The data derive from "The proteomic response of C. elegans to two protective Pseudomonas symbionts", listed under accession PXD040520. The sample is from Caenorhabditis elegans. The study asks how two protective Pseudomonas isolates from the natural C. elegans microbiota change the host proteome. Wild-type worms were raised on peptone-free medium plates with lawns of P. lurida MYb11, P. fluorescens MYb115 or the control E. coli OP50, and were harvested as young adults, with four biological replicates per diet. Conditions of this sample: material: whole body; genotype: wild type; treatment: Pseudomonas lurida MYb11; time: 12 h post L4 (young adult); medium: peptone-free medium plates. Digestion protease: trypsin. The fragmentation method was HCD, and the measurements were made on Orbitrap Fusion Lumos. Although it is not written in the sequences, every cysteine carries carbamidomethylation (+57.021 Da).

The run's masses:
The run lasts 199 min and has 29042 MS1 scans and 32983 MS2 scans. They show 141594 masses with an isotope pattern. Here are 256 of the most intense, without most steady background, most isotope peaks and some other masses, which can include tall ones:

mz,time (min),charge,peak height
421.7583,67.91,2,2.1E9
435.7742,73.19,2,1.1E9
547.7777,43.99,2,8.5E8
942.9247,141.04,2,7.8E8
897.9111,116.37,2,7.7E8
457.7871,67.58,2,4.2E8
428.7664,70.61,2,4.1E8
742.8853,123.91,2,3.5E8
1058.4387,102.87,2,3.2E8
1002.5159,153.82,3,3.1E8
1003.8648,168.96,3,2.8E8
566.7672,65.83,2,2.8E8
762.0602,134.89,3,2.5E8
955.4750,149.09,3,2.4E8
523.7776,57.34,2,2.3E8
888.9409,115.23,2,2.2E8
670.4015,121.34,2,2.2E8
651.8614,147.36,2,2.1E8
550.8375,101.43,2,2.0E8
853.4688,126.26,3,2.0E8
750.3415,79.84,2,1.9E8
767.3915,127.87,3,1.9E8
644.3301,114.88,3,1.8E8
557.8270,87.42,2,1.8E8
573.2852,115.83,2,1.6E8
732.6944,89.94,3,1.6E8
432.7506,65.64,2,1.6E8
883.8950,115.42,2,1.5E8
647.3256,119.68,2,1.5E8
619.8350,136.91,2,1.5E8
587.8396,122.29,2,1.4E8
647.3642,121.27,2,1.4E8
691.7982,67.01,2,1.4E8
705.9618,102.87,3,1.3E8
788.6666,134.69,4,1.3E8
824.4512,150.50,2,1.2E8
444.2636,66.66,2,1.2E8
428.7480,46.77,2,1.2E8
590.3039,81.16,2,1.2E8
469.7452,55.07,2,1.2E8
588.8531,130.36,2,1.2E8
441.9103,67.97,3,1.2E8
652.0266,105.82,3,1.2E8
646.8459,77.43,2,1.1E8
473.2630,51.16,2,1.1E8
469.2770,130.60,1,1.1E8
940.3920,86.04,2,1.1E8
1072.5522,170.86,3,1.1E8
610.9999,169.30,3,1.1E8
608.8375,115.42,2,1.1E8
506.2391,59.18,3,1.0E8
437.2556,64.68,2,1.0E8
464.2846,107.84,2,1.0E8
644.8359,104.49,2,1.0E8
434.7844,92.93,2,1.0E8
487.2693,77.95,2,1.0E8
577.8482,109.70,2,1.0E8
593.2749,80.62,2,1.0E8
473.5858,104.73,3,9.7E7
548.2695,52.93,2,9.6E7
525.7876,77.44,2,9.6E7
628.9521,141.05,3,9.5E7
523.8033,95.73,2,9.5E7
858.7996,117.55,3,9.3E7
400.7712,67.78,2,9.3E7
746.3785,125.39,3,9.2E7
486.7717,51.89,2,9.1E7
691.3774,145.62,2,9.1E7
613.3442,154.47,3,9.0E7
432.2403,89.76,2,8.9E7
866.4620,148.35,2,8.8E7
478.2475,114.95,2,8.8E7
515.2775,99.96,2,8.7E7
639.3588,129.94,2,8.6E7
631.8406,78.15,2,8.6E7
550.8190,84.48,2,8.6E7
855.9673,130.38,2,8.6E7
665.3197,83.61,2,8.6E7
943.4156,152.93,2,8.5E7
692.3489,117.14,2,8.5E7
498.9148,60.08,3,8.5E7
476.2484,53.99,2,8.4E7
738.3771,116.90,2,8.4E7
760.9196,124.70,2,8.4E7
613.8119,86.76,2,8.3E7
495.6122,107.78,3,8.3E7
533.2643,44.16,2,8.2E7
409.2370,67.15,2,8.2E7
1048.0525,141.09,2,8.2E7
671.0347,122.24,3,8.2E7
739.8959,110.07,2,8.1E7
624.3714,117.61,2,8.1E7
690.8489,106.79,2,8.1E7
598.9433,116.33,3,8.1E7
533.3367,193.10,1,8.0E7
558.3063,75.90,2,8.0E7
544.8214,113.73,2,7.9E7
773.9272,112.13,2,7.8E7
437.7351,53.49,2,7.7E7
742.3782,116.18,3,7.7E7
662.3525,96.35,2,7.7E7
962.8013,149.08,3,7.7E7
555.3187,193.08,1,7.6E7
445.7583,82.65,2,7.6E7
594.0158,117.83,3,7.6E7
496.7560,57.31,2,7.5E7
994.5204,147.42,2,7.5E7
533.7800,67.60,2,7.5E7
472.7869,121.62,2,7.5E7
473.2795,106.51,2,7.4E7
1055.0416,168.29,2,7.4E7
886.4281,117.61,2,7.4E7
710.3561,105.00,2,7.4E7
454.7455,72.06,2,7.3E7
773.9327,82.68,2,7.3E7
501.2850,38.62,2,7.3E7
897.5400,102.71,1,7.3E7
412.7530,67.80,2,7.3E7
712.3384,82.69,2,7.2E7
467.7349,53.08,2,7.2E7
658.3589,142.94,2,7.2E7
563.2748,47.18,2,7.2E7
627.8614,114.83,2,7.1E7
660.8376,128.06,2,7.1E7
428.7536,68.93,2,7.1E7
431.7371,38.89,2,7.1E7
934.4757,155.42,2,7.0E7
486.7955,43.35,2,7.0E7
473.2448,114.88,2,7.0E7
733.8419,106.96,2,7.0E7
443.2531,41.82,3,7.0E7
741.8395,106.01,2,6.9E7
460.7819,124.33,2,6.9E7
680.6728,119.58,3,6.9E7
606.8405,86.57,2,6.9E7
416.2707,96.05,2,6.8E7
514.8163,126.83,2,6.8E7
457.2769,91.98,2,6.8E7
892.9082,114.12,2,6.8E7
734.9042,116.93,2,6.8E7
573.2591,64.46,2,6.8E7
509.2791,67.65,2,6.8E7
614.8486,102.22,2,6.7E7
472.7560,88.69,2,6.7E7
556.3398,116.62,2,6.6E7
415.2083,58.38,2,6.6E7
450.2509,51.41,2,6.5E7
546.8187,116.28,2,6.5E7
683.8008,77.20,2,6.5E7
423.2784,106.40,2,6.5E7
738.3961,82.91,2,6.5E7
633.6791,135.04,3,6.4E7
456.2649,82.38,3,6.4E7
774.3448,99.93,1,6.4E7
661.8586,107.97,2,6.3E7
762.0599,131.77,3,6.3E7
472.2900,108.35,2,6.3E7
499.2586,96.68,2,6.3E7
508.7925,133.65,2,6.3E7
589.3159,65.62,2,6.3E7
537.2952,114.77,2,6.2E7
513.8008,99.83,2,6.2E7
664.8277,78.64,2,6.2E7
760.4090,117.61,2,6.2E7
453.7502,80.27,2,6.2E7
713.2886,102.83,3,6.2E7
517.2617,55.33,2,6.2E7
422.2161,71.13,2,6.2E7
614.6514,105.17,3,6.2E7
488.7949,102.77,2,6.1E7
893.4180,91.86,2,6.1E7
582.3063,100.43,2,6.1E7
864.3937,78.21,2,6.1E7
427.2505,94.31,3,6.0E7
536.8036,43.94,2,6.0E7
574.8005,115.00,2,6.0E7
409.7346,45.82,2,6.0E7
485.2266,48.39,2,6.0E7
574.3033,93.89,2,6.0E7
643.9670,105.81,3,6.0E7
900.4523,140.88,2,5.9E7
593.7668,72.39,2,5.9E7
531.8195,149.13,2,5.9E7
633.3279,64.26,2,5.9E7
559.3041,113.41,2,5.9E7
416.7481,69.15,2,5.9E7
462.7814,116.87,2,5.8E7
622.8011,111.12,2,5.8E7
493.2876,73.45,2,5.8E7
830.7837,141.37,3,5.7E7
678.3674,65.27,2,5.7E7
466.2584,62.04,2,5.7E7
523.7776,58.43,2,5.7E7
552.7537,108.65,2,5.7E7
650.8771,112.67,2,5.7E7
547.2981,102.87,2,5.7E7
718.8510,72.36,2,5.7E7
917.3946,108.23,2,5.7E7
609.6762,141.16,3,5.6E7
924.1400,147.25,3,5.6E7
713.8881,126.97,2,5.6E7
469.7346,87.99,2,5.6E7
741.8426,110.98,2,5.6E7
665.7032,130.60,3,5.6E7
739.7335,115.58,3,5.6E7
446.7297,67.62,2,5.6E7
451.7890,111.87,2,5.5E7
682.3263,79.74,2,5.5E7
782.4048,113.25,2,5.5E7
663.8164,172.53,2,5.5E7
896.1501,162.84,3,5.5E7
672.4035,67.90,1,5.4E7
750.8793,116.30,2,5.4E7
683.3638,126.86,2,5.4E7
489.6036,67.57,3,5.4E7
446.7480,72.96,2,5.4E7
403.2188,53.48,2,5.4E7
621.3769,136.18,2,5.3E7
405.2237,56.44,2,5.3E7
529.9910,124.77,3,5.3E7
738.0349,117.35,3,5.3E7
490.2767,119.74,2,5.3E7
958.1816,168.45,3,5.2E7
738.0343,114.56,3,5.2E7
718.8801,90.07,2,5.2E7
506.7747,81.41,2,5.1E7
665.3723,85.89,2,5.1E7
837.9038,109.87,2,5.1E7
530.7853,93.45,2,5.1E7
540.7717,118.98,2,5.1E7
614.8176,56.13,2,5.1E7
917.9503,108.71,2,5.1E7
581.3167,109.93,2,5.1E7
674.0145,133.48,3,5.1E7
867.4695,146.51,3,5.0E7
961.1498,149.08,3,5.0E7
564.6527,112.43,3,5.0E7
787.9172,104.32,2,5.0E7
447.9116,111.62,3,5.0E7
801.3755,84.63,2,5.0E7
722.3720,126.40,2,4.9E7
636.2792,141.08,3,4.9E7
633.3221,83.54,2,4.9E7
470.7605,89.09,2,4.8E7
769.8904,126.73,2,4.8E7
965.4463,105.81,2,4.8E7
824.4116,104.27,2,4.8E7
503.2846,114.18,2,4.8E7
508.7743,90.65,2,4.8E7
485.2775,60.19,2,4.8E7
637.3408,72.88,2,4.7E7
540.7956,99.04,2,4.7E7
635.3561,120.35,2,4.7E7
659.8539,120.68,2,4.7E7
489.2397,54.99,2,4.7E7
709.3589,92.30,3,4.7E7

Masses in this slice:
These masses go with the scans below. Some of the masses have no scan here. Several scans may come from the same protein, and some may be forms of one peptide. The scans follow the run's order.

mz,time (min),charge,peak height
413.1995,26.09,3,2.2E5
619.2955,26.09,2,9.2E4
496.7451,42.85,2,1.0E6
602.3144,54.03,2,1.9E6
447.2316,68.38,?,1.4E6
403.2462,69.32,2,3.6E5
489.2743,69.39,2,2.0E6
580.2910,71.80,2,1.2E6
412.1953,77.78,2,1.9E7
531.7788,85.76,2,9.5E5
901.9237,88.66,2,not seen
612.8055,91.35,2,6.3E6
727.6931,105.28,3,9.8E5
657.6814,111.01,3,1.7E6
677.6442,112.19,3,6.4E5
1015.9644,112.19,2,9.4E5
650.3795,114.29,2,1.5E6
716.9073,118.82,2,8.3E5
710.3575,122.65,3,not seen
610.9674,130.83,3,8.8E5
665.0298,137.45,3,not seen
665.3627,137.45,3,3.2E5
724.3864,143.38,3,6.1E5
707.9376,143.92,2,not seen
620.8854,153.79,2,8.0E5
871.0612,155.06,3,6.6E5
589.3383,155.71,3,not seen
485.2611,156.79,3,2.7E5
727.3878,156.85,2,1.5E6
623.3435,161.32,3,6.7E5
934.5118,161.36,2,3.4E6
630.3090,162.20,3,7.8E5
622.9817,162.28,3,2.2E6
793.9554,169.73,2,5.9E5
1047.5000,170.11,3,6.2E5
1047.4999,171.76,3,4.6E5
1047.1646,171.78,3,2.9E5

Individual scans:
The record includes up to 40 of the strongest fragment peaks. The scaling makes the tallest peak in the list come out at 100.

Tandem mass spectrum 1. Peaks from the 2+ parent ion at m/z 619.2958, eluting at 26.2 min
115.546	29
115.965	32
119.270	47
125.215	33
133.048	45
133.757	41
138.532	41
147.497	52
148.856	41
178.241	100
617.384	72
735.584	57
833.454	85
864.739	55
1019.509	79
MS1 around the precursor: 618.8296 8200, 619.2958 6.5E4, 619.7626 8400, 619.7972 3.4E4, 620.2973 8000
Interpreted peaks: 617.38 (y5), 833.45 (y7), 1019.51 (y9)
Candidate: MSGESESNLRK, probability 0.90

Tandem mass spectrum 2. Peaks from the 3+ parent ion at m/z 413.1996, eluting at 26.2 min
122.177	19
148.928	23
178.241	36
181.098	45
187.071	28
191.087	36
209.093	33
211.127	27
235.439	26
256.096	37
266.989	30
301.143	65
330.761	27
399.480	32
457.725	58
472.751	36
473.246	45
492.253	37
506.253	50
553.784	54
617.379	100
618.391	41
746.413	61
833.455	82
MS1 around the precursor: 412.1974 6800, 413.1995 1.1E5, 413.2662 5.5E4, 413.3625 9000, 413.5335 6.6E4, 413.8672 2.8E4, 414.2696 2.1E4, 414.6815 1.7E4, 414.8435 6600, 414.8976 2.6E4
Interpreted peaks: 617.38 (y5), 746.41 (y6), 833.46 (y7), 553.78 (y10++), 472.75 (y8-H2O++), 191.09 (a2)
Candidate: MSGESESNLRK, probability 0.90

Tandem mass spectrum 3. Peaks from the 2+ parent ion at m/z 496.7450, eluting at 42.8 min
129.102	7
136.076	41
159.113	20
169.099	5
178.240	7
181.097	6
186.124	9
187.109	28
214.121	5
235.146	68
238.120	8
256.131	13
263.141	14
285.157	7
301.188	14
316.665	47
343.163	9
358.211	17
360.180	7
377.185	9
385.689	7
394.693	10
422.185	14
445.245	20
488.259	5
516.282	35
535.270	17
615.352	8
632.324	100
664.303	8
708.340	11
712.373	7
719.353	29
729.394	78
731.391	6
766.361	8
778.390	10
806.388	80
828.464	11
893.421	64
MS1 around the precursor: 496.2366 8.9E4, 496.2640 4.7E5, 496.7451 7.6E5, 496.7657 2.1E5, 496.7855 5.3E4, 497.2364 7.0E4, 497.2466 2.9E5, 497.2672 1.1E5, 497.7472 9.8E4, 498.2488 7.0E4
Interpreted peaks: 422.19 (y3), 535.27 (y4), 632.32 (y5), 316.67 (y5++), 719.35 (y6), 360.18 (y6++), 806.39 (y7), 893.42 (y8), 187.11 (b2), 394.69 (y7-H2O++), 169.10 (b2-H2O), 256.13 (b3-H2O), 343.16 (b4-H2O), 159.11 (a2)
Candidate: VSSSPLSCR, probability 0.99

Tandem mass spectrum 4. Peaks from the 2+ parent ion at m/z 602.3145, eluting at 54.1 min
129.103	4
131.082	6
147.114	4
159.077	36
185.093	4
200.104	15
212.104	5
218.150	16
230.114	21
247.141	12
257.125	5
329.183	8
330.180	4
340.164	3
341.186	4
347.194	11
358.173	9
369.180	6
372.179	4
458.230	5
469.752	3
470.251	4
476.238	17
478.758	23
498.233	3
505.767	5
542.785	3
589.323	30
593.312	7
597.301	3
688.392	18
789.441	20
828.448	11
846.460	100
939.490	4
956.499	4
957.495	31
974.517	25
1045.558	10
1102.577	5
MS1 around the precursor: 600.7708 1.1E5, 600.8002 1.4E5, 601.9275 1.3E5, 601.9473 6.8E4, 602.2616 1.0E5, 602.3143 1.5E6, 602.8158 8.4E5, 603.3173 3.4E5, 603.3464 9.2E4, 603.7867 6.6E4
Interpreted peaks: 147.11 (y1), 218.15 (y2), 347.19 (y3), 476.24 (y4), 589.32 (y5), 688.39 (y6), 789.44 (y7), 846.46 (y8), 974.52 (y9), 1045.56 (y10), 1102.58 (y11), 159.08 (b2), 230.11 (b3), 358.17 (b4), 129.10 (y1-H2O), 329.18 (y3-H2O), 458.23 (y4-H2O), 828.45 (y8-H2O), 956.50 (y9-H2O), 957.50 (y9-NH3), 478.76 (y9-H2O++), 542.79 (y11-H2O++), 212.10 (b3-H2O), 340.16 (b4-H2O), 498.23 (b6-H2O), 597.30 (b7-H2O), 131.08 (a2), 330.18 (a4), 593.31 (precursor-H2O++), 200.10 (int(AQ)), 257.13 (int(GAQ)), 372.18 (int(LEE))
Candidate: TGAQGTVLEEAK, probability 0.99

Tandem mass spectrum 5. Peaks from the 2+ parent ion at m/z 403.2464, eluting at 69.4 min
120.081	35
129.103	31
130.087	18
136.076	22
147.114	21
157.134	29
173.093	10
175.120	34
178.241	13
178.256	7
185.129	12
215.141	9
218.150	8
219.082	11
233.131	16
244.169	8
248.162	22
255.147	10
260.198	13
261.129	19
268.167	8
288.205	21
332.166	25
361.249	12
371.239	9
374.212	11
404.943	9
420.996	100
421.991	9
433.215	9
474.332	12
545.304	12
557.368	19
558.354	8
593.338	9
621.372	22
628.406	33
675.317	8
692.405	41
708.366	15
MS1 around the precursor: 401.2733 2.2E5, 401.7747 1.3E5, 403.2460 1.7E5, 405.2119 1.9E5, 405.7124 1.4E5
Interpreted peaks: 147.11 (y1), 248.16 (y2), 361.25 (y3), 474.33 (y4), 621.37 (y5), 692.41 (y6), 185.13 (b2), 332.17 (b3), 129.10 (y1-H2O), 130.09 (y1-NH3), 557.37 (y5-CH4SO), 628.41 (y6-CH4SO), 268.17 (b3-CH4SO), 157.13 (a2), 374.21 (int(M[+15.9949]LL))
Candidate: LAM[+15.9949]LLTK, probability 0.99

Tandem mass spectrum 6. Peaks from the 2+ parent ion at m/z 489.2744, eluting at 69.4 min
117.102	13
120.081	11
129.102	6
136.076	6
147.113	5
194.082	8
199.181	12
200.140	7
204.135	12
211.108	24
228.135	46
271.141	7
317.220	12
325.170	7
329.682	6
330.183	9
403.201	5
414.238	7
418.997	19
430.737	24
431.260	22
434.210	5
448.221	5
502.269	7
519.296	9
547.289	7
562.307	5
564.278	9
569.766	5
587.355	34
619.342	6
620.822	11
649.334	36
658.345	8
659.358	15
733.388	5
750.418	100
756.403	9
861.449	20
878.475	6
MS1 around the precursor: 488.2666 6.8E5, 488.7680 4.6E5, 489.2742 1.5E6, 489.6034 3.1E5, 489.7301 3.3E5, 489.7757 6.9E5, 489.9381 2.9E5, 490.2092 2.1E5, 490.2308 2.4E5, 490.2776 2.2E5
Interpreted peaks: 147.11 (y1), 204.14 (y2), 317.22 (y3), 431.26 (y4), 587.36 (y6), 750.42 (y7), 878.48 (y8), 228.14 (b2), 448.22 (b4), 547.29 (b5), 129.10 (y1-H2O), 414.24 (y4-NH3), 733.39 (y7-NH3), 861.45 (y8-NH3), 211.11 (b2-NH3), 756.40 (b7-H2O), 200.14 (a2), 519.30 (a5), 271.14 (int(GVN)), 136.08 (immonium Y)
Candidate: VQYGVNLGK, probability 0.99

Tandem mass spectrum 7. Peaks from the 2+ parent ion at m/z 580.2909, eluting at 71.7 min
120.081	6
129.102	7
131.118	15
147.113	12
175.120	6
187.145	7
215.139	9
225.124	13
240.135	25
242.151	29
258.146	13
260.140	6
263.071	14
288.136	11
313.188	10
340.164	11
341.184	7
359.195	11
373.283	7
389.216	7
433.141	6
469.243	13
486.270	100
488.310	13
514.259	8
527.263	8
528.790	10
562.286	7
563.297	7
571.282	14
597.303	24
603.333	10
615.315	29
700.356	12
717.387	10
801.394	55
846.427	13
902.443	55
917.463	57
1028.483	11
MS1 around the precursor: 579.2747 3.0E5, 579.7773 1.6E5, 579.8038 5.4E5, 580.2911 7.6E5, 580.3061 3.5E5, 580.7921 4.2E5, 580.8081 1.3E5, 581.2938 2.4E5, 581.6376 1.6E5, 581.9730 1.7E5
Interpreted peaks: 147.11 (y1), 389.22 (y3), 486.27 (y4), 615.32 (y5), 801.39 (y6), 902.44 (y7), 258.15 (b3), 359.20 (b4), 129.10 (y1-H2O), 469.24 (y4-NH3), 597.30 (y5-H2O), 240.14 (b3-H2O), 341.18 (b4-H2O), 527.26 (b5-H2O), 571.28 (precursor-H2O++), 187.15 (int(LT-CO)), 215.14 (int(LT)), 260.14 (int(TW-CO)), 288.14 (int(TW)), 340.16 (int(PNQ))
Candidate: GSLTWEPNQK, probability 0.99

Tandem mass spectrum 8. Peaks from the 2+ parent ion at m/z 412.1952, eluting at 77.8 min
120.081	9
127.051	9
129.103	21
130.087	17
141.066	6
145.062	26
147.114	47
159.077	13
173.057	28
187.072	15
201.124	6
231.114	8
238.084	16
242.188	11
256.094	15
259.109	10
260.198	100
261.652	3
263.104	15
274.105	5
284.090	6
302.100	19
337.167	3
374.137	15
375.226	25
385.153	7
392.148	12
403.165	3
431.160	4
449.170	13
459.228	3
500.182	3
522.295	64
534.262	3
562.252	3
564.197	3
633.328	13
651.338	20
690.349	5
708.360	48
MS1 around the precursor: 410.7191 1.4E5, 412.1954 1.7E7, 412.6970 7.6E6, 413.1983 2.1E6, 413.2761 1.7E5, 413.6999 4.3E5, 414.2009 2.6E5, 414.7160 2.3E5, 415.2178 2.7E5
Interpreted peaks: 147.11 (y1), 260.20 (y2), 375.23 (y3), 522.30 (y4), 261.65 (y4++), 708.36 (y6), 302.10 (b3), 449.17 (b4), 564.20 (b5), 129.10 (y1-H2O), 130.09 (y1-NH3), 242.19 (y2-H2O), 690.35 (y6-H2O), 284.09 (b3-H2O), 431.16 (b4-H2O), 274.11 (a3), 159.08 (int(DA-CO)), 187.07 (int(DA)), 263.10 (int(FD)), 120.08 (immonium F)
Candidate: DDAFDLK, probability 0.30; else DDFADLK, probability 0.20; else something unlisted, probability 0.50
The peaks leave doubt about the order of one residue pair.

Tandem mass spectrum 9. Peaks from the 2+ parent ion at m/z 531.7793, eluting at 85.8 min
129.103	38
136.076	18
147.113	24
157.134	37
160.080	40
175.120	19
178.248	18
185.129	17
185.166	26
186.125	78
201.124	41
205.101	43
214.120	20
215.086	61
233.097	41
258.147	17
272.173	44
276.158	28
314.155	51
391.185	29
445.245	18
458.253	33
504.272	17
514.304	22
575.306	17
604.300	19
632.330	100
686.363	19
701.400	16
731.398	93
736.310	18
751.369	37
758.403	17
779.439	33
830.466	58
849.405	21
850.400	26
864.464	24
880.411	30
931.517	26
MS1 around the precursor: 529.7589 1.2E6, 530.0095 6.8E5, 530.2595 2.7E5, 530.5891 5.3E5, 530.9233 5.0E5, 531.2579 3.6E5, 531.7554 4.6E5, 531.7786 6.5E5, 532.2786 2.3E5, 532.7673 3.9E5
Interpreted peaks: 147.11 (y1), 276.16 (y2), 391.19 (y3), 504.27 (y4), 575.31 (y5), 632.33 (y6), 731.40 (y7), 830.47 (y8), 931.52 (y9), 233.10 (b2), 129.10 (y1-H2O), 258.15 (y2-H2O), 215.09 (b2-H2O), 314.16 (b3-H2O), 205.10 (a2), 157.13 (int(AL-CO)), 185.13 (int(AL)), 201.12 (int(TV))
Candidate: MTVVGALDEK, probability 0.99

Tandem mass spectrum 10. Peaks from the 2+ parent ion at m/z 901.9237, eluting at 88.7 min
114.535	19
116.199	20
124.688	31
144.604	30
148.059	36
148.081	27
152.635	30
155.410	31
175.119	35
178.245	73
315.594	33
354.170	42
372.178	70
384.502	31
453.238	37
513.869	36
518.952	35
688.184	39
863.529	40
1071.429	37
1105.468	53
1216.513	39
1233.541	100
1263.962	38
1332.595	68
Interpreted peaks: 175.12 (y1), 1105.47 (y9), 1233.54 (y10), 1332.60 (y11), 372.18 (b3), 1216.51 (y10-NH3), 354.17 (b3-H2O), 453.24 (b4-H2O)
Candidate: ELEVVQEDNQSLEDR, probability 0.90

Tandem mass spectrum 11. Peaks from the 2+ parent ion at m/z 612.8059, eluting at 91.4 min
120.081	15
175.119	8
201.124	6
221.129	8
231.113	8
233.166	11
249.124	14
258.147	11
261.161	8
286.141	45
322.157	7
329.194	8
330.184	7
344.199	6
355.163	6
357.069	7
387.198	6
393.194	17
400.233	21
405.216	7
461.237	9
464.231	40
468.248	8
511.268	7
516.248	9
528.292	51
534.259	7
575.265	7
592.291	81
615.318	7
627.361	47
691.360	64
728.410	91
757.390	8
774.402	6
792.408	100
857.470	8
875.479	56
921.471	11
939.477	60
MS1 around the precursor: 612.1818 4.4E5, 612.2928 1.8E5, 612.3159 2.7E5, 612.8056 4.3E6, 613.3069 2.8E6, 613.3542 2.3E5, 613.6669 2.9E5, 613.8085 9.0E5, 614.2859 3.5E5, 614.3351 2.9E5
Interpreted peaks: 175.12 (y1), 322.16 (y2), 393.19 (y3), 464.23 (y4), 592.29 (y5), 691.36 (y6), 792.41 (y7), 939.48 (y8), 286.14 (b3), 534.26 (b5), 329.19 (y3-CH4SO), 400.23 (y4-CH4SO), 528.29 (y5-CH4SO), 575.27 (y5-NH3), 627.36 (y6-CH4SO), 728.41 (y7-CH4SO), 774.40 (y7-H2O), 875.48 (y8-CH4SO), 921.47 (y8-H2O), 461.24 (y8-H2O++), 516.25 (b5-H2O), 615.32 (b6-H2O), 258.15 (a3), 201.12 (int(TV)), 221.13 (int(FT-CO)), 231.11 (int(FT-H2O)), 233.17 (int(IF-CO)), 249.12 (int(FT)), 261.16 (int(IF)), 120.08 (immonium F)
Candidate: GDIFTVQAAM[+15.9949]R, probability 0.99

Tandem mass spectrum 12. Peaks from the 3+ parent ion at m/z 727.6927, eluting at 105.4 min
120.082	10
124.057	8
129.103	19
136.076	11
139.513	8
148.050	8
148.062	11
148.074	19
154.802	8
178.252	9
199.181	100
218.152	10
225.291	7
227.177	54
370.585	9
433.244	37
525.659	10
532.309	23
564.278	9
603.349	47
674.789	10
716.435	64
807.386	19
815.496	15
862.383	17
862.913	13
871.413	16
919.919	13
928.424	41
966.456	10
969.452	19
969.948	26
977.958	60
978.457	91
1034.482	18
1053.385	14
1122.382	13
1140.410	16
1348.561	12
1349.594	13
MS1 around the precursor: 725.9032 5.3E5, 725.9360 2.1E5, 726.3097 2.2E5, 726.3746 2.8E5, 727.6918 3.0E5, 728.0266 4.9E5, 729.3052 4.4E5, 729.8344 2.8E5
Interpreted peaks: 218.15 (y2), 433.24 (y4), 532.31 (y5), 603.35 (y6), 716.44 (y7), 815.50 (y8), 928.42 (y17++), 977.96 (y18++), 227.18 (b2), 807.39 (b7), 129.10 (y1-H2O), 919.92 (y17-NH3++), 969.45 (y18-NH3++), 1348.56 (b12-H2O), 199.18 (a2), 969.95 (y18-NH3++ isotope), 978.46 (y18++ isotope)
Candidate: LIVDQSEQDDNSVIAVSQAK with a sodium ion in place of a proton (+21.982 Da) (unlocalised), probability 0.90

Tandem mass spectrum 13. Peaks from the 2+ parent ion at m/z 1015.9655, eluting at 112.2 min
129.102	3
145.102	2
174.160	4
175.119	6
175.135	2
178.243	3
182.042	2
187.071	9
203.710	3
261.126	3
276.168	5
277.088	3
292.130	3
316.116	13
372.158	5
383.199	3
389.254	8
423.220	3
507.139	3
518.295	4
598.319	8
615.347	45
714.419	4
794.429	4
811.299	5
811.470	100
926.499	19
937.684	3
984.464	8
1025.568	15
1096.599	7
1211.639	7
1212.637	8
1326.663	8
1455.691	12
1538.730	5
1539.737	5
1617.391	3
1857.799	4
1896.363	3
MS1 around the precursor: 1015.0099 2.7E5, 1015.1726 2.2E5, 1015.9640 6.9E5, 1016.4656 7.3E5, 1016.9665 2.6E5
Interpreted peaks: 175.12 (y1), 276.17 (y2), 389.25 (y3), 518.30 (y4), 615.35 (y5), 714.42 (y6), 811.47 (y7), 926.50 (y8), 1025.57 (y9), 1096.60 (y10), 1211.64 (y11), 1326.66 (y12), 1455.69 (y13), 187.07 (b2), 316.12 (b3), 598.32 (y5-NH3), 261.13 (int(LM[+15.9949])), 277.09 (int(M[+15.9949]E)), 507.14 (int(M[+15.9949]EDD)), 1212.64 (y11 isotope)
Candidate: GEELM[+15.9949]EDDAVDPVPEITR, probability 0.99

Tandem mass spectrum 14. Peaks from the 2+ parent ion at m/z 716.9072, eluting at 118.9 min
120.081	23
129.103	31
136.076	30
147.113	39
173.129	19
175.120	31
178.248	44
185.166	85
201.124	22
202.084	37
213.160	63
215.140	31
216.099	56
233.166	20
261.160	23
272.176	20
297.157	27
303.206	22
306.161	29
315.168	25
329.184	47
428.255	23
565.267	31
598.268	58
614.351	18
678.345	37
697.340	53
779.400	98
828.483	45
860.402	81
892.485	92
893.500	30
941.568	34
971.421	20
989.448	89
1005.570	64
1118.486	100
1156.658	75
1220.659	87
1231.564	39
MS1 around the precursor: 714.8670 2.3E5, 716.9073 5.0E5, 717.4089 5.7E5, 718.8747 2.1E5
Interpreted peaks: 147.11 (y1), 303.21 (y3), 565.27 (y5), 678.35 (y6), 779.40 (y7), 892.49 (y8), 1005.57 (y9), 1220.66 (y11), 213.16 (b2), 428.26 (b4), 129.10 (y1-H2O), 614.35 (y6-CH4SO), 828.48 (y8-CH4SO), 941.57 (y9-CH4SO), 1156.66 (y11-CH4SO), 185.17 (a2), 297.16 (int(VSQ-H2O)), 315.17 (int(VSQ)), 329.18 (int(SQL))
Candidate: IVSQLLTLM[+15.9949]DGVK, probability 0.99

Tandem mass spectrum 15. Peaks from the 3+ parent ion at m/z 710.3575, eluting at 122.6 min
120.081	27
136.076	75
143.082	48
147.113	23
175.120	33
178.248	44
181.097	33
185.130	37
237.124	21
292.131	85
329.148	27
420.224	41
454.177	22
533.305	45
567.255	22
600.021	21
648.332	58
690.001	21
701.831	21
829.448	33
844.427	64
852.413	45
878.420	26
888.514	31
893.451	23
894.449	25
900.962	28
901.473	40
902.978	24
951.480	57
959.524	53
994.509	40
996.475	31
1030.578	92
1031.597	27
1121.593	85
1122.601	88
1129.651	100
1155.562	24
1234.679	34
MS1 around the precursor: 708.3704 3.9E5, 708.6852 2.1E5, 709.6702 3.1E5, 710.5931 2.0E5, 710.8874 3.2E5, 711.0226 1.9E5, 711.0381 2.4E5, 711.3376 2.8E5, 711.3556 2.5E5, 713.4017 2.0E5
Interpreted peaks: 175.12 (y1), 420.22 (y4), 533.31 (y5), 648.33 (y6), 951.48 (y9), 1121.59 (y11), 1234.68 (y12), 844.43 (y16++), 900.96 (y17++), 143.08 (b2), 329.15 (b4), 120.08 (immonium F), 1122.60 (y11 isotope)
Candidate: AAADISNDHIGIGFVDISGTR, probability 0.99

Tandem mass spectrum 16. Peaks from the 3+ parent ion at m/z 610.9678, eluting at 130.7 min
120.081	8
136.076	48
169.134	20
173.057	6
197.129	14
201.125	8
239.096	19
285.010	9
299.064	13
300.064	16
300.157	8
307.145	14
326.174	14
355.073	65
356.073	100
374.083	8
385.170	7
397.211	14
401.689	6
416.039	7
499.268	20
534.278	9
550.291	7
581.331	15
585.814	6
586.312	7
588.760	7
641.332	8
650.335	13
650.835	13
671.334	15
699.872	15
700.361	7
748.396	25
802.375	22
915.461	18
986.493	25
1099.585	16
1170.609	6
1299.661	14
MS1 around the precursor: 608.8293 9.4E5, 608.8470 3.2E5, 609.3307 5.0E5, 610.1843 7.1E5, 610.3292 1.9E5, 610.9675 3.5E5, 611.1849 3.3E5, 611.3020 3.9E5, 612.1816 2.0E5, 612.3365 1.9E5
Interpreted peaks: 307.15 (y2), 534.28 (y4), 671.33 (y5), 802.38 (y6), 401.69 (y6++), 915.46 (y7), 986.49 (y8), 1099.59 (y9), 550.29 (y9++), 1170.61 (y10), 585.81 (y10++), 1299.66 (y11), 650.34 (y11++), 699.87 (y12++), 748.40 (y13++), 499.27 (y13+++), 173.06 (b2), 641.33 (y11-H2O++), 169.13 (int(PV-CO)), 197.13 (int(PV)), 300.16 (int(VEA)), 326.17 (int(PVE)), 397.21 (int(PVEA)), 581.33 (int(PVEALA)), 136.08 (immonium Y), 586.31 (y10++ isotope), 650.84 (y11++ isotope)
Candidate: GDYPVEALAIMHNICK, probability 0.99

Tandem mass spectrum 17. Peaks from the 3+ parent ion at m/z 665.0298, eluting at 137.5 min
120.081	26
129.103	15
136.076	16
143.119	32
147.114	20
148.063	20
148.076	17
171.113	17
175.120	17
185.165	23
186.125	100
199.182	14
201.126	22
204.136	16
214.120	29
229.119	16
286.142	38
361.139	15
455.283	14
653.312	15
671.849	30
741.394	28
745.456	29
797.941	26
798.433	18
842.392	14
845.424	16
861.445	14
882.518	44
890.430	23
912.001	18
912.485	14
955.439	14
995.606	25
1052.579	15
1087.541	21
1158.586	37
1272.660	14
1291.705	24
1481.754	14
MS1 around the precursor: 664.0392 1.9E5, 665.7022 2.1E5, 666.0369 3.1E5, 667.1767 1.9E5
Interpreted peaks: 175.12 (y1), 745.46 (y7), 882.52 (y8), 995.61 (y9), 1481.75 (y13), 741.39 (y13++), 797.94 (y14++), 912.00 (y16++), 171.11 (b2), 286.14 (b3), 143.12 (a2)
Candidate: GIDLINDEQIHSLIIGSR, probability 0.90

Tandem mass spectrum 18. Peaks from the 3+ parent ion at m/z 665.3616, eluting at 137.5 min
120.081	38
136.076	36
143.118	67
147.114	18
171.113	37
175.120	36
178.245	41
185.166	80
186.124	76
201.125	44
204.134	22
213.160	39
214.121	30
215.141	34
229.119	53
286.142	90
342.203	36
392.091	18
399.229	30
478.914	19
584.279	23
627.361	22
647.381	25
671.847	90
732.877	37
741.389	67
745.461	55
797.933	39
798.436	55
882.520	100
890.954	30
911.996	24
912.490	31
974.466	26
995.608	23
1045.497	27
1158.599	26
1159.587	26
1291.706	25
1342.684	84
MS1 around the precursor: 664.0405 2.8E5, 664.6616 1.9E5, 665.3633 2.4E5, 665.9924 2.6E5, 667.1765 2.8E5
Interpreted peaks: 175.12 (y1), 745.46 (y7), 882.52 (y8), 995.61 (y9), 797.93 (y14++), 912.00 (y16++), 171.11 (b2), 286.14 (b3), 399.23 (b4), 741.39 (b7), 732.88 (y13-NH3++), 143.12 (a2), 342.20 (int(IDL)), 798.44 (y14++ isotope), 912.49 (y16++ isotope)
Candidate: GIDLINDEQIHSLIIGSR with an M+1 precursor, probability 0.90

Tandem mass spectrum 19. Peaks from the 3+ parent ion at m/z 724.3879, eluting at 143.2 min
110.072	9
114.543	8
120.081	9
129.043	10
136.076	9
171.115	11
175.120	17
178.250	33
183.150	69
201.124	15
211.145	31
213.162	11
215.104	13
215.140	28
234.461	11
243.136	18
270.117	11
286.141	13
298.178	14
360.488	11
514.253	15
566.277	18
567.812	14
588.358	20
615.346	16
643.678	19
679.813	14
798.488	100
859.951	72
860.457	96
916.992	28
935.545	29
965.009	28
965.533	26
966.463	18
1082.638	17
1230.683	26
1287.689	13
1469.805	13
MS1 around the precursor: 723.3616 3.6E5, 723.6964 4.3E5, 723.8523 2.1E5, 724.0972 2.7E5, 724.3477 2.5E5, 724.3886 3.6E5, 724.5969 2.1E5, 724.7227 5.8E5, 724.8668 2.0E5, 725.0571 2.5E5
Interpreted peaks: 175.12 (y1), 798.49 (y8), 935.55 (y9), 615.35 (y11++), 859.95 (y16++), 965.01 (y18++), 643.68 (y18+++), 243.14 (b2), 215.14 (a2), 298.18 (int(PIS)), 514.25 (int(PISTD)), 110.07 (immonium H), 120.08 (immonium F), 860.46 (y16++ isotope)
Candidate: LEPISTDSVFFHPIAATIGR, probability 0.90

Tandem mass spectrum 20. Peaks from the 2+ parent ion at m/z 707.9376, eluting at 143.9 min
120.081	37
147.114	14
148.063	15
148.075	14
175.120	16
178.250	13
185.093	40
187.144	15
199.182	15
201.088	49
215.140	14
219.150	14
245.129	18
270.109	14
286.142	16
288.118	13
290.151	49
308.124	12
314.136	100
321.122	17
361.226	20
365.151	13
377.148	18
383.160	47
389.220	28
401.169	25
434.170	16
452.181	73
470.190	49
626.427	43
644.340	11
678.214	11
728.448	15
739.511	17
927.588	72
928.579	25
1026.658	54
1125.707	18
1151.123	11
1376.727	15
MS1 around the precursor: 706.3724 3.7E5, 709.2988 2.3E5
Interpreted peaks: 147.11 (y1), 626.43 (y6), 739.51 (y7), 927.59 (y9), 1026.66 (y10), 290.15 (b3), 389.22 (b4), 361.23 (a4), 120.08 (immonium F)
Candidate: AAFVVSTLPIGVLK, probability 0.90

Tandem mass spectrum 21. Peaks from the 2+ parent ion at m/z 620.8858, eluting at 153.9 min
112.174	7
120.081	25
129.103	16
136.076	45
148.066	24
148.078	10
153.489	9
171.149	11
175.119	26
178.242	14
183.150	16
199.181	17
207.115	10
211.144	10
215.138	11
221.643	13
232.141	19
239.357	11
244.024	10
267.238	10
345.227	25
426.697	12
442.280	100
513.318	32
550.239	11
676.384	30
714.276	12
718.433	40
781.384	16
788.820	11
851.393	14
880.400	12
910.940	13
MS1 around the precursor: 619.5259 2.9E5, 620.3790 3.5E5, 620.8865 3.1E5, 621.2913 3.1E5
Interpreted peaks: nothing assigned
Candidate: unassigned

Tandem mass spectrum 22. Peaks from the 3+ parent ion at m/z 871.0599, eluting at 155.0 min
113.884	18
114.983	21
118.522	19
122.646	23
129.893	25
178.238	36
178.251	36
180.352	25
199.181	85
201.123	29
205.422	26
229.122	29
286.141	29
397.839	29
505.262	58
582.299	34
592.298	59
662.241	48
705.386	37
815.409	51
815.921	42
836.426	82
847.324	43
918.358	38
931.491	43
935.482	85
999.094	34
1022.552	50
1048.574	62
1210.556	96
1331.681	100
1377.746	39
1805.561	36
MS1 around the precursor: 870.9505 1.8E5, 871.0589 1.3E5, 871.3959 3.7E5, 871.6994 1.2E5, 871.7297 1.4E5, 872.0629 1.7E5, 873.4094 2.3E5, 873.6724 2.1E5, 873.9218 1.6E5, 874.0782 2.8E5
Interpreted peaks: 505.26 (y5), 592.30 (y6), 705.39 (y7), 836.43 (y8), 935.48 (y9), 1210.56 (y11), 662.24 (b6), 847.32 (b8), 918.36 (b9), 201.12 (y2-NH3), 286.14 (int(DVA))
Candidate: AECSDVANAVLDGVDCVMLSGETAK, probability 0.90

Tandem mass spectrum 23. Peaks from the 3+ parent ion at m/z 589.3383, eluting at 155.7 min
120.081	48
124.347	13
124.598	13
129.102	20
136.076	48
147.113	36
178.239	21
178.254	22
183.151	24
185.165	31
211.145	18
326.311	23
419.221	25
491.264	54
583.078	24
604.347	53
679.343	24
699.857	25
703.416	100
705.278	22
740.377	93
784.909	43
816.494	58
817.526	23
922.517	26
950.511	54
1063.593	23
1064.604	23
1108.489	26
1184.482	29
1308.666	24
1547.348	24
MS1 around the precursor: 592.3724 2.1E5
Interpreted peaks: 147.11 (y1), 491.26 (y4), 604.35 (y5), 703.42 (y6), 816.49 (y7), 740.38 (b7), 419.22 (b8++), 950.51 (b9), 1063.59 (b10), 129.10 (y1-H2O), 922.52 (a9), 183.15 (int(PL-CO)), 211.15 (int(PL)), 120.08 (immonium F), 1064.60 (b10 isotope)
Candidate: GFIHLGDPLIVITGWK, probability 0.90

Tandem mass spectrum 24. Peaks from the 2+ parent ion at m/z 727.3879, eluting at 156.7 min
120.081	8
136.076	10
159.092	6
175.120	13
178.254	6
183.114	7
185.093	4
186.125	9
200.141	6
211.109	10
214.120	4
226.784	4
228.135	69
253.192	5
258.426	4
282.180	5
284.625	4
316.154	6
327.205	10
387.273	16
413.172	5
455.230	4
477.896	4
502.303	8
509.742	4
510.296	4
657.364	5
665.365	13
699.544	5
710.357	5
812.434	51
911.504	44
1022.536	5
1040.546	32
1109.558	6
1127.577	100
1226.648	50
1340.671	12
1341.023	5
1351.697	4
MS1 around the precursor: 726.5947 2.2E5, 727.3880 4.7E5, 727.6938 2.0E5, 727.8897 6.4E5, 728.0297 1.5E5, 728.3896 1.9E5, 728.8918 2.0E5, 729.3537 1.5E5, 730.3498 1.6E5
Interpreted peaks: 175.12 (y1), 387.27 (y3), 502.30 (y4), 665.37 (y5), 812.43 (y6), 911.50 (y7), 1040.55 (y8), 1127.58 (y9), 1226.65 (y10), 228.14 (b2), 327.21 (b3), 1022.54 (y8-H2O), 1109.56 (y9-H2O), 211.11 (b2-NH3), 200.14 (a2), 186.13 (int(NV-CO)), 214.12 (int(NV)), 316.15 (int(VSE)), 120.08 (immonium F), 136.08 (immonium Y)
Candidate: INVSEVFYDLVR, probability 0.99

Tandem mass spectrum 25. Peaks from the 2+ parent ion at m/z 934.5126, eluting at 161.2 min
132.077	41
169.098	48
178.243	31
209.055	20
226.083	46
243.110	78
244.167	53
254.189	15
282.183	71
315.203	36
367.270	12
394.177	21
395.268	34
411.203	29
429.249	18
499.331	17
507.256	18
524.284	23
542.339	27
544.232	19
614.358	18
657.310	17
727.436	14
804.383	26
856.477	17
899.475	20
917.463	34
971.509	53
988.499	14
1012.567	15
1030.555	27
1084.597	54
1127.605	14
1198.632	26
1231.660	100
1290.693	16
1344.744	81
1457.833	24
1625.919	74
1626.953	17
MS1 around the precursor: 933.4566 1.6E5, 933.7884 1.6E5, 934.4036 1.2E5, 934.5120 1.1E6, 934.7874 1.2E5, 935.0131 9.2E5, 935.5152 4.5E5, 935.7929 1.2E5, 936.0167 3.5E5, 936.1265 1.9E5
Interpreted peaks: 244.17 (y2), 315.20 (y3), 499.33 (y5), 614.36 (y6), 727.44 (y7), 856.48 (y8), 971.51 (y9), 1084.60 (y10), 1231.66 (y11), 1344.74 (y12), 1457.83 (y13), 1625.92 (y15), 243.11 (b2), 411.20 (b4), 524.28 (b5), 226.08 (b2-NH3), 394.18 (b4-NH3), 507.26 (b5-NH3), 169.10 (int(PA)), 282.18 (int(PAI)), 395.27 (int(PAIL)), 542.34 (int(PAILF))
Candidate: NQPAILFIDEIDAIAPK, probability 0.99

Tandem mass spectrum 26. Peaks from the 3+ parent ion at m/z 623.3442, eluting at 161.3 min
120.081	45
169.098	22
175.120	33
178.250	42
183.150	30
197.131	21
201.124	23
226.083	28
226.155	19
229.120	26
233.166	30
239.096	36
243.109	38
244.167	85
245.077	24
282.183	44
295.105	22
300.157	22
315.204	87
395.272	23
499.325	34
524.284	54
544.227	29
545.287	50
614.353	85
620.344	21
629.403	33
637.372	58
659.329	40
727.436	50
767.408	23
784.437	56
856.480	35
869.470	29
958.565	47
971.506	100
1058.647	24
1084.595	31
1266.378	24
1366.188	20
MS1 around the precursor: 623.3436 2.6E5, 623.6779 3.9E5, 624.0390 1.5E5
Same neutral mass as scan 25, at another charge and at about the same time. The peaks in common include that scan's y2, y3, y5, y6, y7, y8, y9 and y10.
Interpreted peaks: 244.17 (y2), 315.20 (y3), 499.33 (y5), 614.35 (y6), 727.44 (y7), 856.48 (y8), 971.51 (y9), 1084.60 (y10), 243.11 (b2), 524.28 (b5), 637.37 (b6), 784.44 (b7), 226.16 (y2-H2O), 226.08 (b2-NH3), 620.34 (b6-NH3), 767.41 (b7-NH3), 169.10 (int(PA)), 201.12 (int(ID-CO)), 229.12 (int(ID)), 245.08 (int(DE)), 282.18 (int(PAI)), 300.16 (int(IDA)), 120.08 (immonium F)
Candidate: NQPAILFIDEIDAIAPK, probability 0.99

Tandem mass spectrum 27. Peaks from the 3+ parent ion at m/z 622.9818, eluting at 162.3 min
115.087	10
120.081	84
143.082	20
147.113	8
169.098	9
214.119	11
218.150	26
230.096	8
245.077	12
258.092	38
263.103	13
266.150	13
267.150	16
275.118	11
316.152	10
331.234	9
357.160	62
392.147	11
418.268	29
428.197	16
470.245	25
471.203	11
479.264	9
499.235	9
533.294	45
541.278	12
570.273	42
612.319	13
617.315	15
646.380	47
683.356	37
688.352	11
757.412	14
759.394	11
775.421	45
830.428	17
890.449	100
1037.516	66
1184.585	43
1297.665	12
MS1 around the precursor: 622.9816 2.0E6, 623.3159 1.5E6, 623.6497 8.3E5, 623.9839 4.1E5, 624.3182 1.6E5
Interpreted peaks: 147.11 (y1), 218.15 (y2), 331.23 (y3), 418.27 (y4), 533.29 (y5), 267.15 (y5++), 646.38 (y6), 775.42 (y7), 890.45 (y8), 1037.52 (y9), 1184.59 (y10), 1297.67 (y11), 143.08 (b2), 214.12 (b3), 471.20 (b5), 570.27 (b6), 683.36 (b7), 830.43 (b8), 757.41 (y7-H2O), 115.09 (a2), 169.10 (int(AP)), 230.10 (int(PC-CO)), 245.08 (int(DE)), 258.09 (int(PC)), 263.10 (int(FD)), 316.15 (int(LDS)), 357.16 (int(PCV)), 392.15 (int(FDE)), 428.20 (int(APCV)), 470.25 (int(PCVL)), 617.32 (int(PCVLF)), 120.08 (immonium F)
Candidate: AAAPCVLFFDELDSIAK, probability 0.99

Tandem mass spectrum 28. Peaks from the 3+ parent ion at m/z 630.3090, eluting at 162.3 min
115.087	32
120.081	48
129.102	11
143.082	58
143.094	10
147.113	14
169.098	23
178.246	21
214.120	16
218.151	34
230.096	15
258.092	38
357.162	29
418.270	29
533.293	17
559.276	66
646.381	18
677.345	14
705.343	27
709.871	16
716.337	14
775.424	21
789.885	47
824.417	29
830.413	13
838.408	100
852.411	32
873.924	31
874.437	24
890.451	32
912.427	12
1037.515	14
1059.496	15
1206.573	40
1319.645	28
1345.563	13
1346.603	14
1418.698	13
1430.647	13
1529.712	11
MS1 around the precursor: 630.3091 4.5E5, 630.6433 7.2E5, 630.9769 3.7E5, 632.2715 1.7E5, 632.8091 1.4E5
Relative to scan 27, the neutral mass is about 21.98 Da heavier. Recurring here: scan 27's b3, b8, y1, y2, y4, y5, y6 and y7. Moved by the same mass: that scan's y8 to 912.43, y9 to 1059.50, y10 to 1206.57, y11 to 1319.65.
Interpreted peaks: 147.11 (y1), 218.15 (y2), 418.27 (y4), 533.29 (y5), 646.38 (y6), 775.42 (y7), 912.43 (y8), 1059.50 (y9), 1206.57 (y10), 1319.65 (y11), 1418.70 (y12), 709.87 (y12++), 789.89 (y13++), 838.41 (y14++), 559.28 (y14+++), 873.92 (y15++), 143.08 (b2), 214.12 (b3), 830.41 (b8), 129.10 (y1-H2O), 115.09 (a2), 169.10 (int(AP)), 230.10 (int(PC-CO)), 258.09 (int(PC)), 357.16 (int(PCV)), 120.08 (immonium F)
Candidate: AAAPCVLFFDELDSIAK with a sodium ion in place of a proton (+21.982 Da); the site is not settled, probability 0.90

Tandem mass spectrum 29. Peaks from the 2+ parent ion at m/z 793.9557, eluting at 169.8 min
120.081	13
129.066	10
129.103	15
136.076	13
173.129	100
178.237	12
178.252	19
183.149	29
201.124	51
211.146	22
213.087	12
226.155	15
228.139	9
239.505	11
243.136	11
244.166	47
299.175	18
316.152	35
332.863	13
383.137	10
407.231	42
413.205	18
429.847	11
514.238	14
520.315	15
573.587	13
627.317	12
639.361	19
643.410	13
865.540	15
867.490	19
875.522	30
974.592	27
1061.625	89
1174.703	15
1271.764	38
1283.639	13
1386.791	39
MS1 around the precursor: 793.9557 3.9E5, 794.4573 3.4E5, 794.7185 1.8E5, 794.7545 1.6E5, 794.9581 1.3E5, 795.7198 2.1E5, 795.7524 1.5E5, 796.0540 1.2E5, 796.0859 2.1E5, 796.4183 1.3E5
Interpreted peaks: 244.17 (y2), 407.23 (y3), 520.32 (y4), 875.52 (y7), 974.59 (y8), 1061.63 (y9), 1174.70 (y10), 1271.76 (y11), 1386.79 (y12), 201.12 (b2), 316.15 (b3), 413.21 (b4), 129.10 (y1-H2O), 226.16 (y2-H2O), 173.13 (a2), 183.15 (int(PI-CO)), 211.15 (int(PI)), 213.09 (int(DP)), 243.14 (int(LE)), 136.08 (immonium Y)
Candidate: TVDPISVLELLYPK, probability 0.99

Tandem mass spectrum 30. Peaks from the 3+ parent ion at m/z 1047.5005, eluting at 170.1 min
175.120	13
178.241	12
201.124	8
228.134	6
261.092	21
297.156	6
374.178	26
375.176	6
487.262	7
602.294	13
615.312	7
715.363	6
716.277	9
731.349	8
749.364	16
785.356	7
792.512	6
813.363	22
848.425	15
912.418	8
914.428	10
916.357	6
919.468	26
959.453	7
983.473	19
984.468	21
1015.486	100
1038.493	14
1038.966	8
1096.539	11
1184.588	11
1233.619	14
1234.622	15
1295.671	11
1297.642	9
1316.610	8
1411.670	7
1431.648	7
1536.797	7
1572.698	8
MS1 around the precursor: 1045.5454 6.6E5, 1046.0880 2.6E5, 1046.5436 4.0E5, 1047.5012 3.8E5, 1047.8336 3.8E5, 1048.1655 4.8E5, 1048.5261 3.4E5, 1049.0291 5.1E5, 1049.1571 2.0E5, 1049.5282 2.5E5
Interpreted peaks: 175.12 (y1), 813.36 (y6), 912.42 (y7), 983.47 (y8), 1096.54 (y9), 1297.64 (y11), 261.09 (b2), 374.18 (b3), 487.26 (b4), 602.29 (b5), 715.36 (b6), 959.45 (b8), 749.36 (y6-CH4SO), 919.47 (y8-CH4SO), 984.47 (y8 isotope)
Candidate: MELIDLEDDQIDAEVLNSLAVTM[+15.9949]ENFR with an M+1 precursor, probability 0.90

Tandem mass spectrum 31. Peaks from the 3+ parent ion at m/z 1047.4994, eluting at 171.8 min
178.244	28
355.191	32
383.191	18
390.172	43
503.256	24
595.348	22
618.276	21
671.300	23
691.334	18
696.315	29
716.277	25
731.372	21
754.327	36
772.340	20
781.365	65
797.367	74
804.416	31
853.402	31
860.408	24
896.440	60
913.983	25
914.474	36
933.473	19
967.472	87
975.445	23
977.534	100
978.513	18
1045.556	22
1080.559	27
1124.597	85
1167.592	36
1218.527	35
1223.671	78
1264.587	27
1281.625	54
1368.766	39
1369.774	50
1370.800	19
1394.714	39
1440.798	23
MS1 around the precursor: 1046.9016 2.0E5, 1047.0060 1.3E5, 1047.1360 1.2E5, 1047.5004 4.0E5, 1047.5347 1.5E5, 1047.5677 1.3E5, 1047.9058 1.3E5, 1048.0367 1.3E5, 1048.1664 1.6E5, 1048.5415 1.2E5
Interpreted peaks: 696.32 (y5), 797.37 (y6), 896.44 (y7), 967.47 (y8), 1080.56 (y9), 1167.59 (y10), 1281.63 (y11), 1394.71 (y12), 390.17 (b3), 503.26 (b4), 618.28 (b5), 731.37 (b6), 860.41 (b7), 975.45 (b8), 1218.53 (b10), 1264.59 (y11-NH3)
Candidate: M[+15.9949]ELIDLEDDQIDAEVLNSLAVTMENFR with an M+1 precursor, probability 0.99

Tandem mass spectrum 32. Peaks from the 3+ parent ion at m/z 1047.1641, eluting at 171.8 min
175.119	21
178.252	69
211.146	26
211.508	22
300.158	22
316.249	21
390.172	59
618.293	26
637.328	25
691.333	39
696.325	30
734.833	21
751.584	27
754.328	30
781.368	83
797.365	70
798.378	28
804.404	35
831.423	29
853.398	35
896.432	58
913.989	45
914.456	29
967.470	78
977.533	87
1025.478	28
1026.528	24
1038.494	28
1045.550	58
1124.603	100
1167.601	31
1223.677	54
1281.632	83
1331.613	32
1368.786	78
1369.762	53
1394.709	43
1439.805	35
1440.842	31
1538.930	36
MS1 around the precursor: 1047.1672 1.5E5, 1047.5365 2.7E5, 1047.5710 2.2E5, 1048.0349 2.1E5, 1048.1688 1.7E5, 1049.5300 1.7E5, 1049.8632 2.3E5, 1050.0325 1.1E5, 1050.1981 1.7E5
Interpreted peaks: 175.12 (y1), 696.33 (y5), 797.37 (y6), 896.43 (y7), 967.47 (y8), 1167.60 (y10), 1281.63 (y11), 1394.71 (y12), 390.17 (b3), 1331.61 (b11), 300.16 (int(IDA))
Candidate: M[+15.9949]ELIDLEDDQIDAEVLNSLAVTMENFR, probability 0.90
Further peaks fit a co-eluting peptide: VDPSVSVFVDVQNTLVAPLIIQLGTEEQK, 3+, precursor 1046.90. Ions: 691.33 (y6), 831.42 (b8), 1045.55 (y9), 1368.79 (y12)

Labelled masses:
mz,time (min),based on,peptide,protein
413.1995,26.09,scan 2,MSGESESNLRK,cdc-48.1 (or a close relative)
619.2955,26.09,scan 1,MSGESESNLRK,cdc-48.1 (or a close relative)
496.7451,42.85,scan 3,VSSSPLSCR,rop-1
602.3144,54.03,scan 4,TGAQGTVLEEAK,unc-116
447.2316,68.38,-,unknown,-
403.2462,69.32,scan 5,LAM[+15.9949]LLTK,rop-1
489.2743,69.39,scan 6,VQYGVNLGK,pyk-2
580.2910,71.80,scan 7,GSLTWEPNQK,rop-1
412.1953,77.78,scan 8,DDAFDLK (only a guess),-
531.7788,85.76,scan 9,MTVVGALDEK,rop-1
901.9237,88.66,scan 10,ELEVVQEDNQSLEDR,unc-116
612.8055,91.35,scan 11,GDIFTVQAAM[+15.9949]R,cdc-48.1 (or a close relative)
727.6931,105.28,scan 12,"LIVDQSEQDDNSVIAVSQAK and a sodium ion in place of a proton (+21.982 Da), position not fixed by the fragments",cdc-48.1
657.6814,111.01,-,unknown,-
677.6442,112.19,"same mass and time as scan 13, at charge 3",GEELM[+15.9949]EDDAVDPVPEITR,cdc-48.1
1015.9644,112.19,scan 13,GEELM[+15.9949]EDDAVDPVPEITR,cdc-48.1
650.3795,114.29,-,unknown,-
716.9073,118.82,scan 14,IVSQLLTLM[+15.9949]DGVK,cdc-48.1
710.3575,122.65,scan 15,AAADISNDHIGIGFVDISGTR,spr-5
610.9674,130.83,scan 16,GDYPVEALAIMHNICK,pyk-2
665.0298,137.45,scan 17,GIDLINDEQIHSLIIGSR,trmt-6
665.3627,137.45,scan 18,GIDLINDEQIHSLIIGSR with an M+1 precursor,trmt-6
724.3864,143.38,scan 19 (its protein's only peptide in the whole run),LEPISTDSVFFHPIAATIGR,DOMON domain-containing protein (Q23031) (rests on one peptide)
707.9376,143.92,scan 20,AAFVVSTLPIGVLK,spr-5
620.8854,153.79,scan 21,unknown,-
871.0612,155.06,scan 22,AECSDVANAVLDGVDCVMLSGETAK,pyk-2
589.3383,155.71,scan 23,GFIHLGDPLIVITGWK,pyk-2
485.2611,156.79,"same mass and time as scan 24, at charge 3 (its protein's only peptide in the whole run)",INVSEVFYDLVR,rap-1 (rests on one peptide)
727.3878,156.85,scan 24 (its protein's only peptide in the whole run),INVSEVFYDLVR,rap-1 (rests on one peptide)
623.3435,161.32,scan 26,NQPAILFIDEIDAIAPK,cdc-48.1
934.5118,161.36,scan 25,NQPAILFIDEIDAIAPK,cdc-48.1
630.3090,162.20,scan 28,"AAAPCVLFFDELDSIAK and a sodium ion in place of a proton (+21.982 Da), position not fixed by the fragments",cdc-48.1 (or a close relative)
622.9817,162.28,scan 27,AAAPCVLFFDELDSIAK,cdc-48.1 (or a close relative)
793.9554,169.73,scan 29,TVDPISVLELLYPK,trmt-6
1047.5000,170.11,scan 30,MELIDLEDDQIDAEVLNSLAVTM[+15.9949]ENFR with an M+1 precursor,cdc-48.1
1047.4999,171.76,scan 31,M[+15.9949]ELIDLEDDQIDAEVLNSLAVTMENFR with an M+1 precursor,cdc-48.1
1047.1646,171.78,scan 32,M[+15.9949]ELIDLEDDQIDAEVLNSLAVTMENFR,cdc-48.1

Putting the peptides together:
- Scans 1, 2, 11, 12, 13, 14, 25, 26, 27, 28, 30, 31 and 32: 8 peptides of Transitional endoplasmic reticulum ATPase homolog 1 (cdc-48.1, P54811). These scans cover residues 32-51, 155-165, 284-294, 302-318, 330-342, 433-459, 574-590 and 727-744 of its 809 residues. 3 of the peptides could also come from a close relative.
- Scans 3, 5, 7 and 9: 4 peptides of RNA-binding protein RO60 (rop-1, Q27274). These scans cover residues 236-242, 394-403, 443-452 and 489-497 of its 643 residues.
- Scans 4 and 10: 2 peptides of Kinesin heavy chain (unc-116, P34540). These scans cover residues 244-255 and 525-539 of its 815 residues.
- Scans 6, 16, 22 and 23: 4 peptides of Pyruvate kinase (pyk-2, Q23539). These scans cover residues 327-367, 474-482 and 485-500 of its 515 residues.
- Scans 15 and 20: 2 peptides of Lysine-specific histone demethylase 1 (spr-5, Q9XWP6). These scans cover residues 472-485 and 672-692 of its 770 residues.
- Scans 17, 18 and 29: 2 peptides of tRNA (adenine(58)-N(1))-methyltransferase non-catalytic subunit TRM6 (trmt-6, Q94416). These scans cover residues 337-368 of its 439 residues.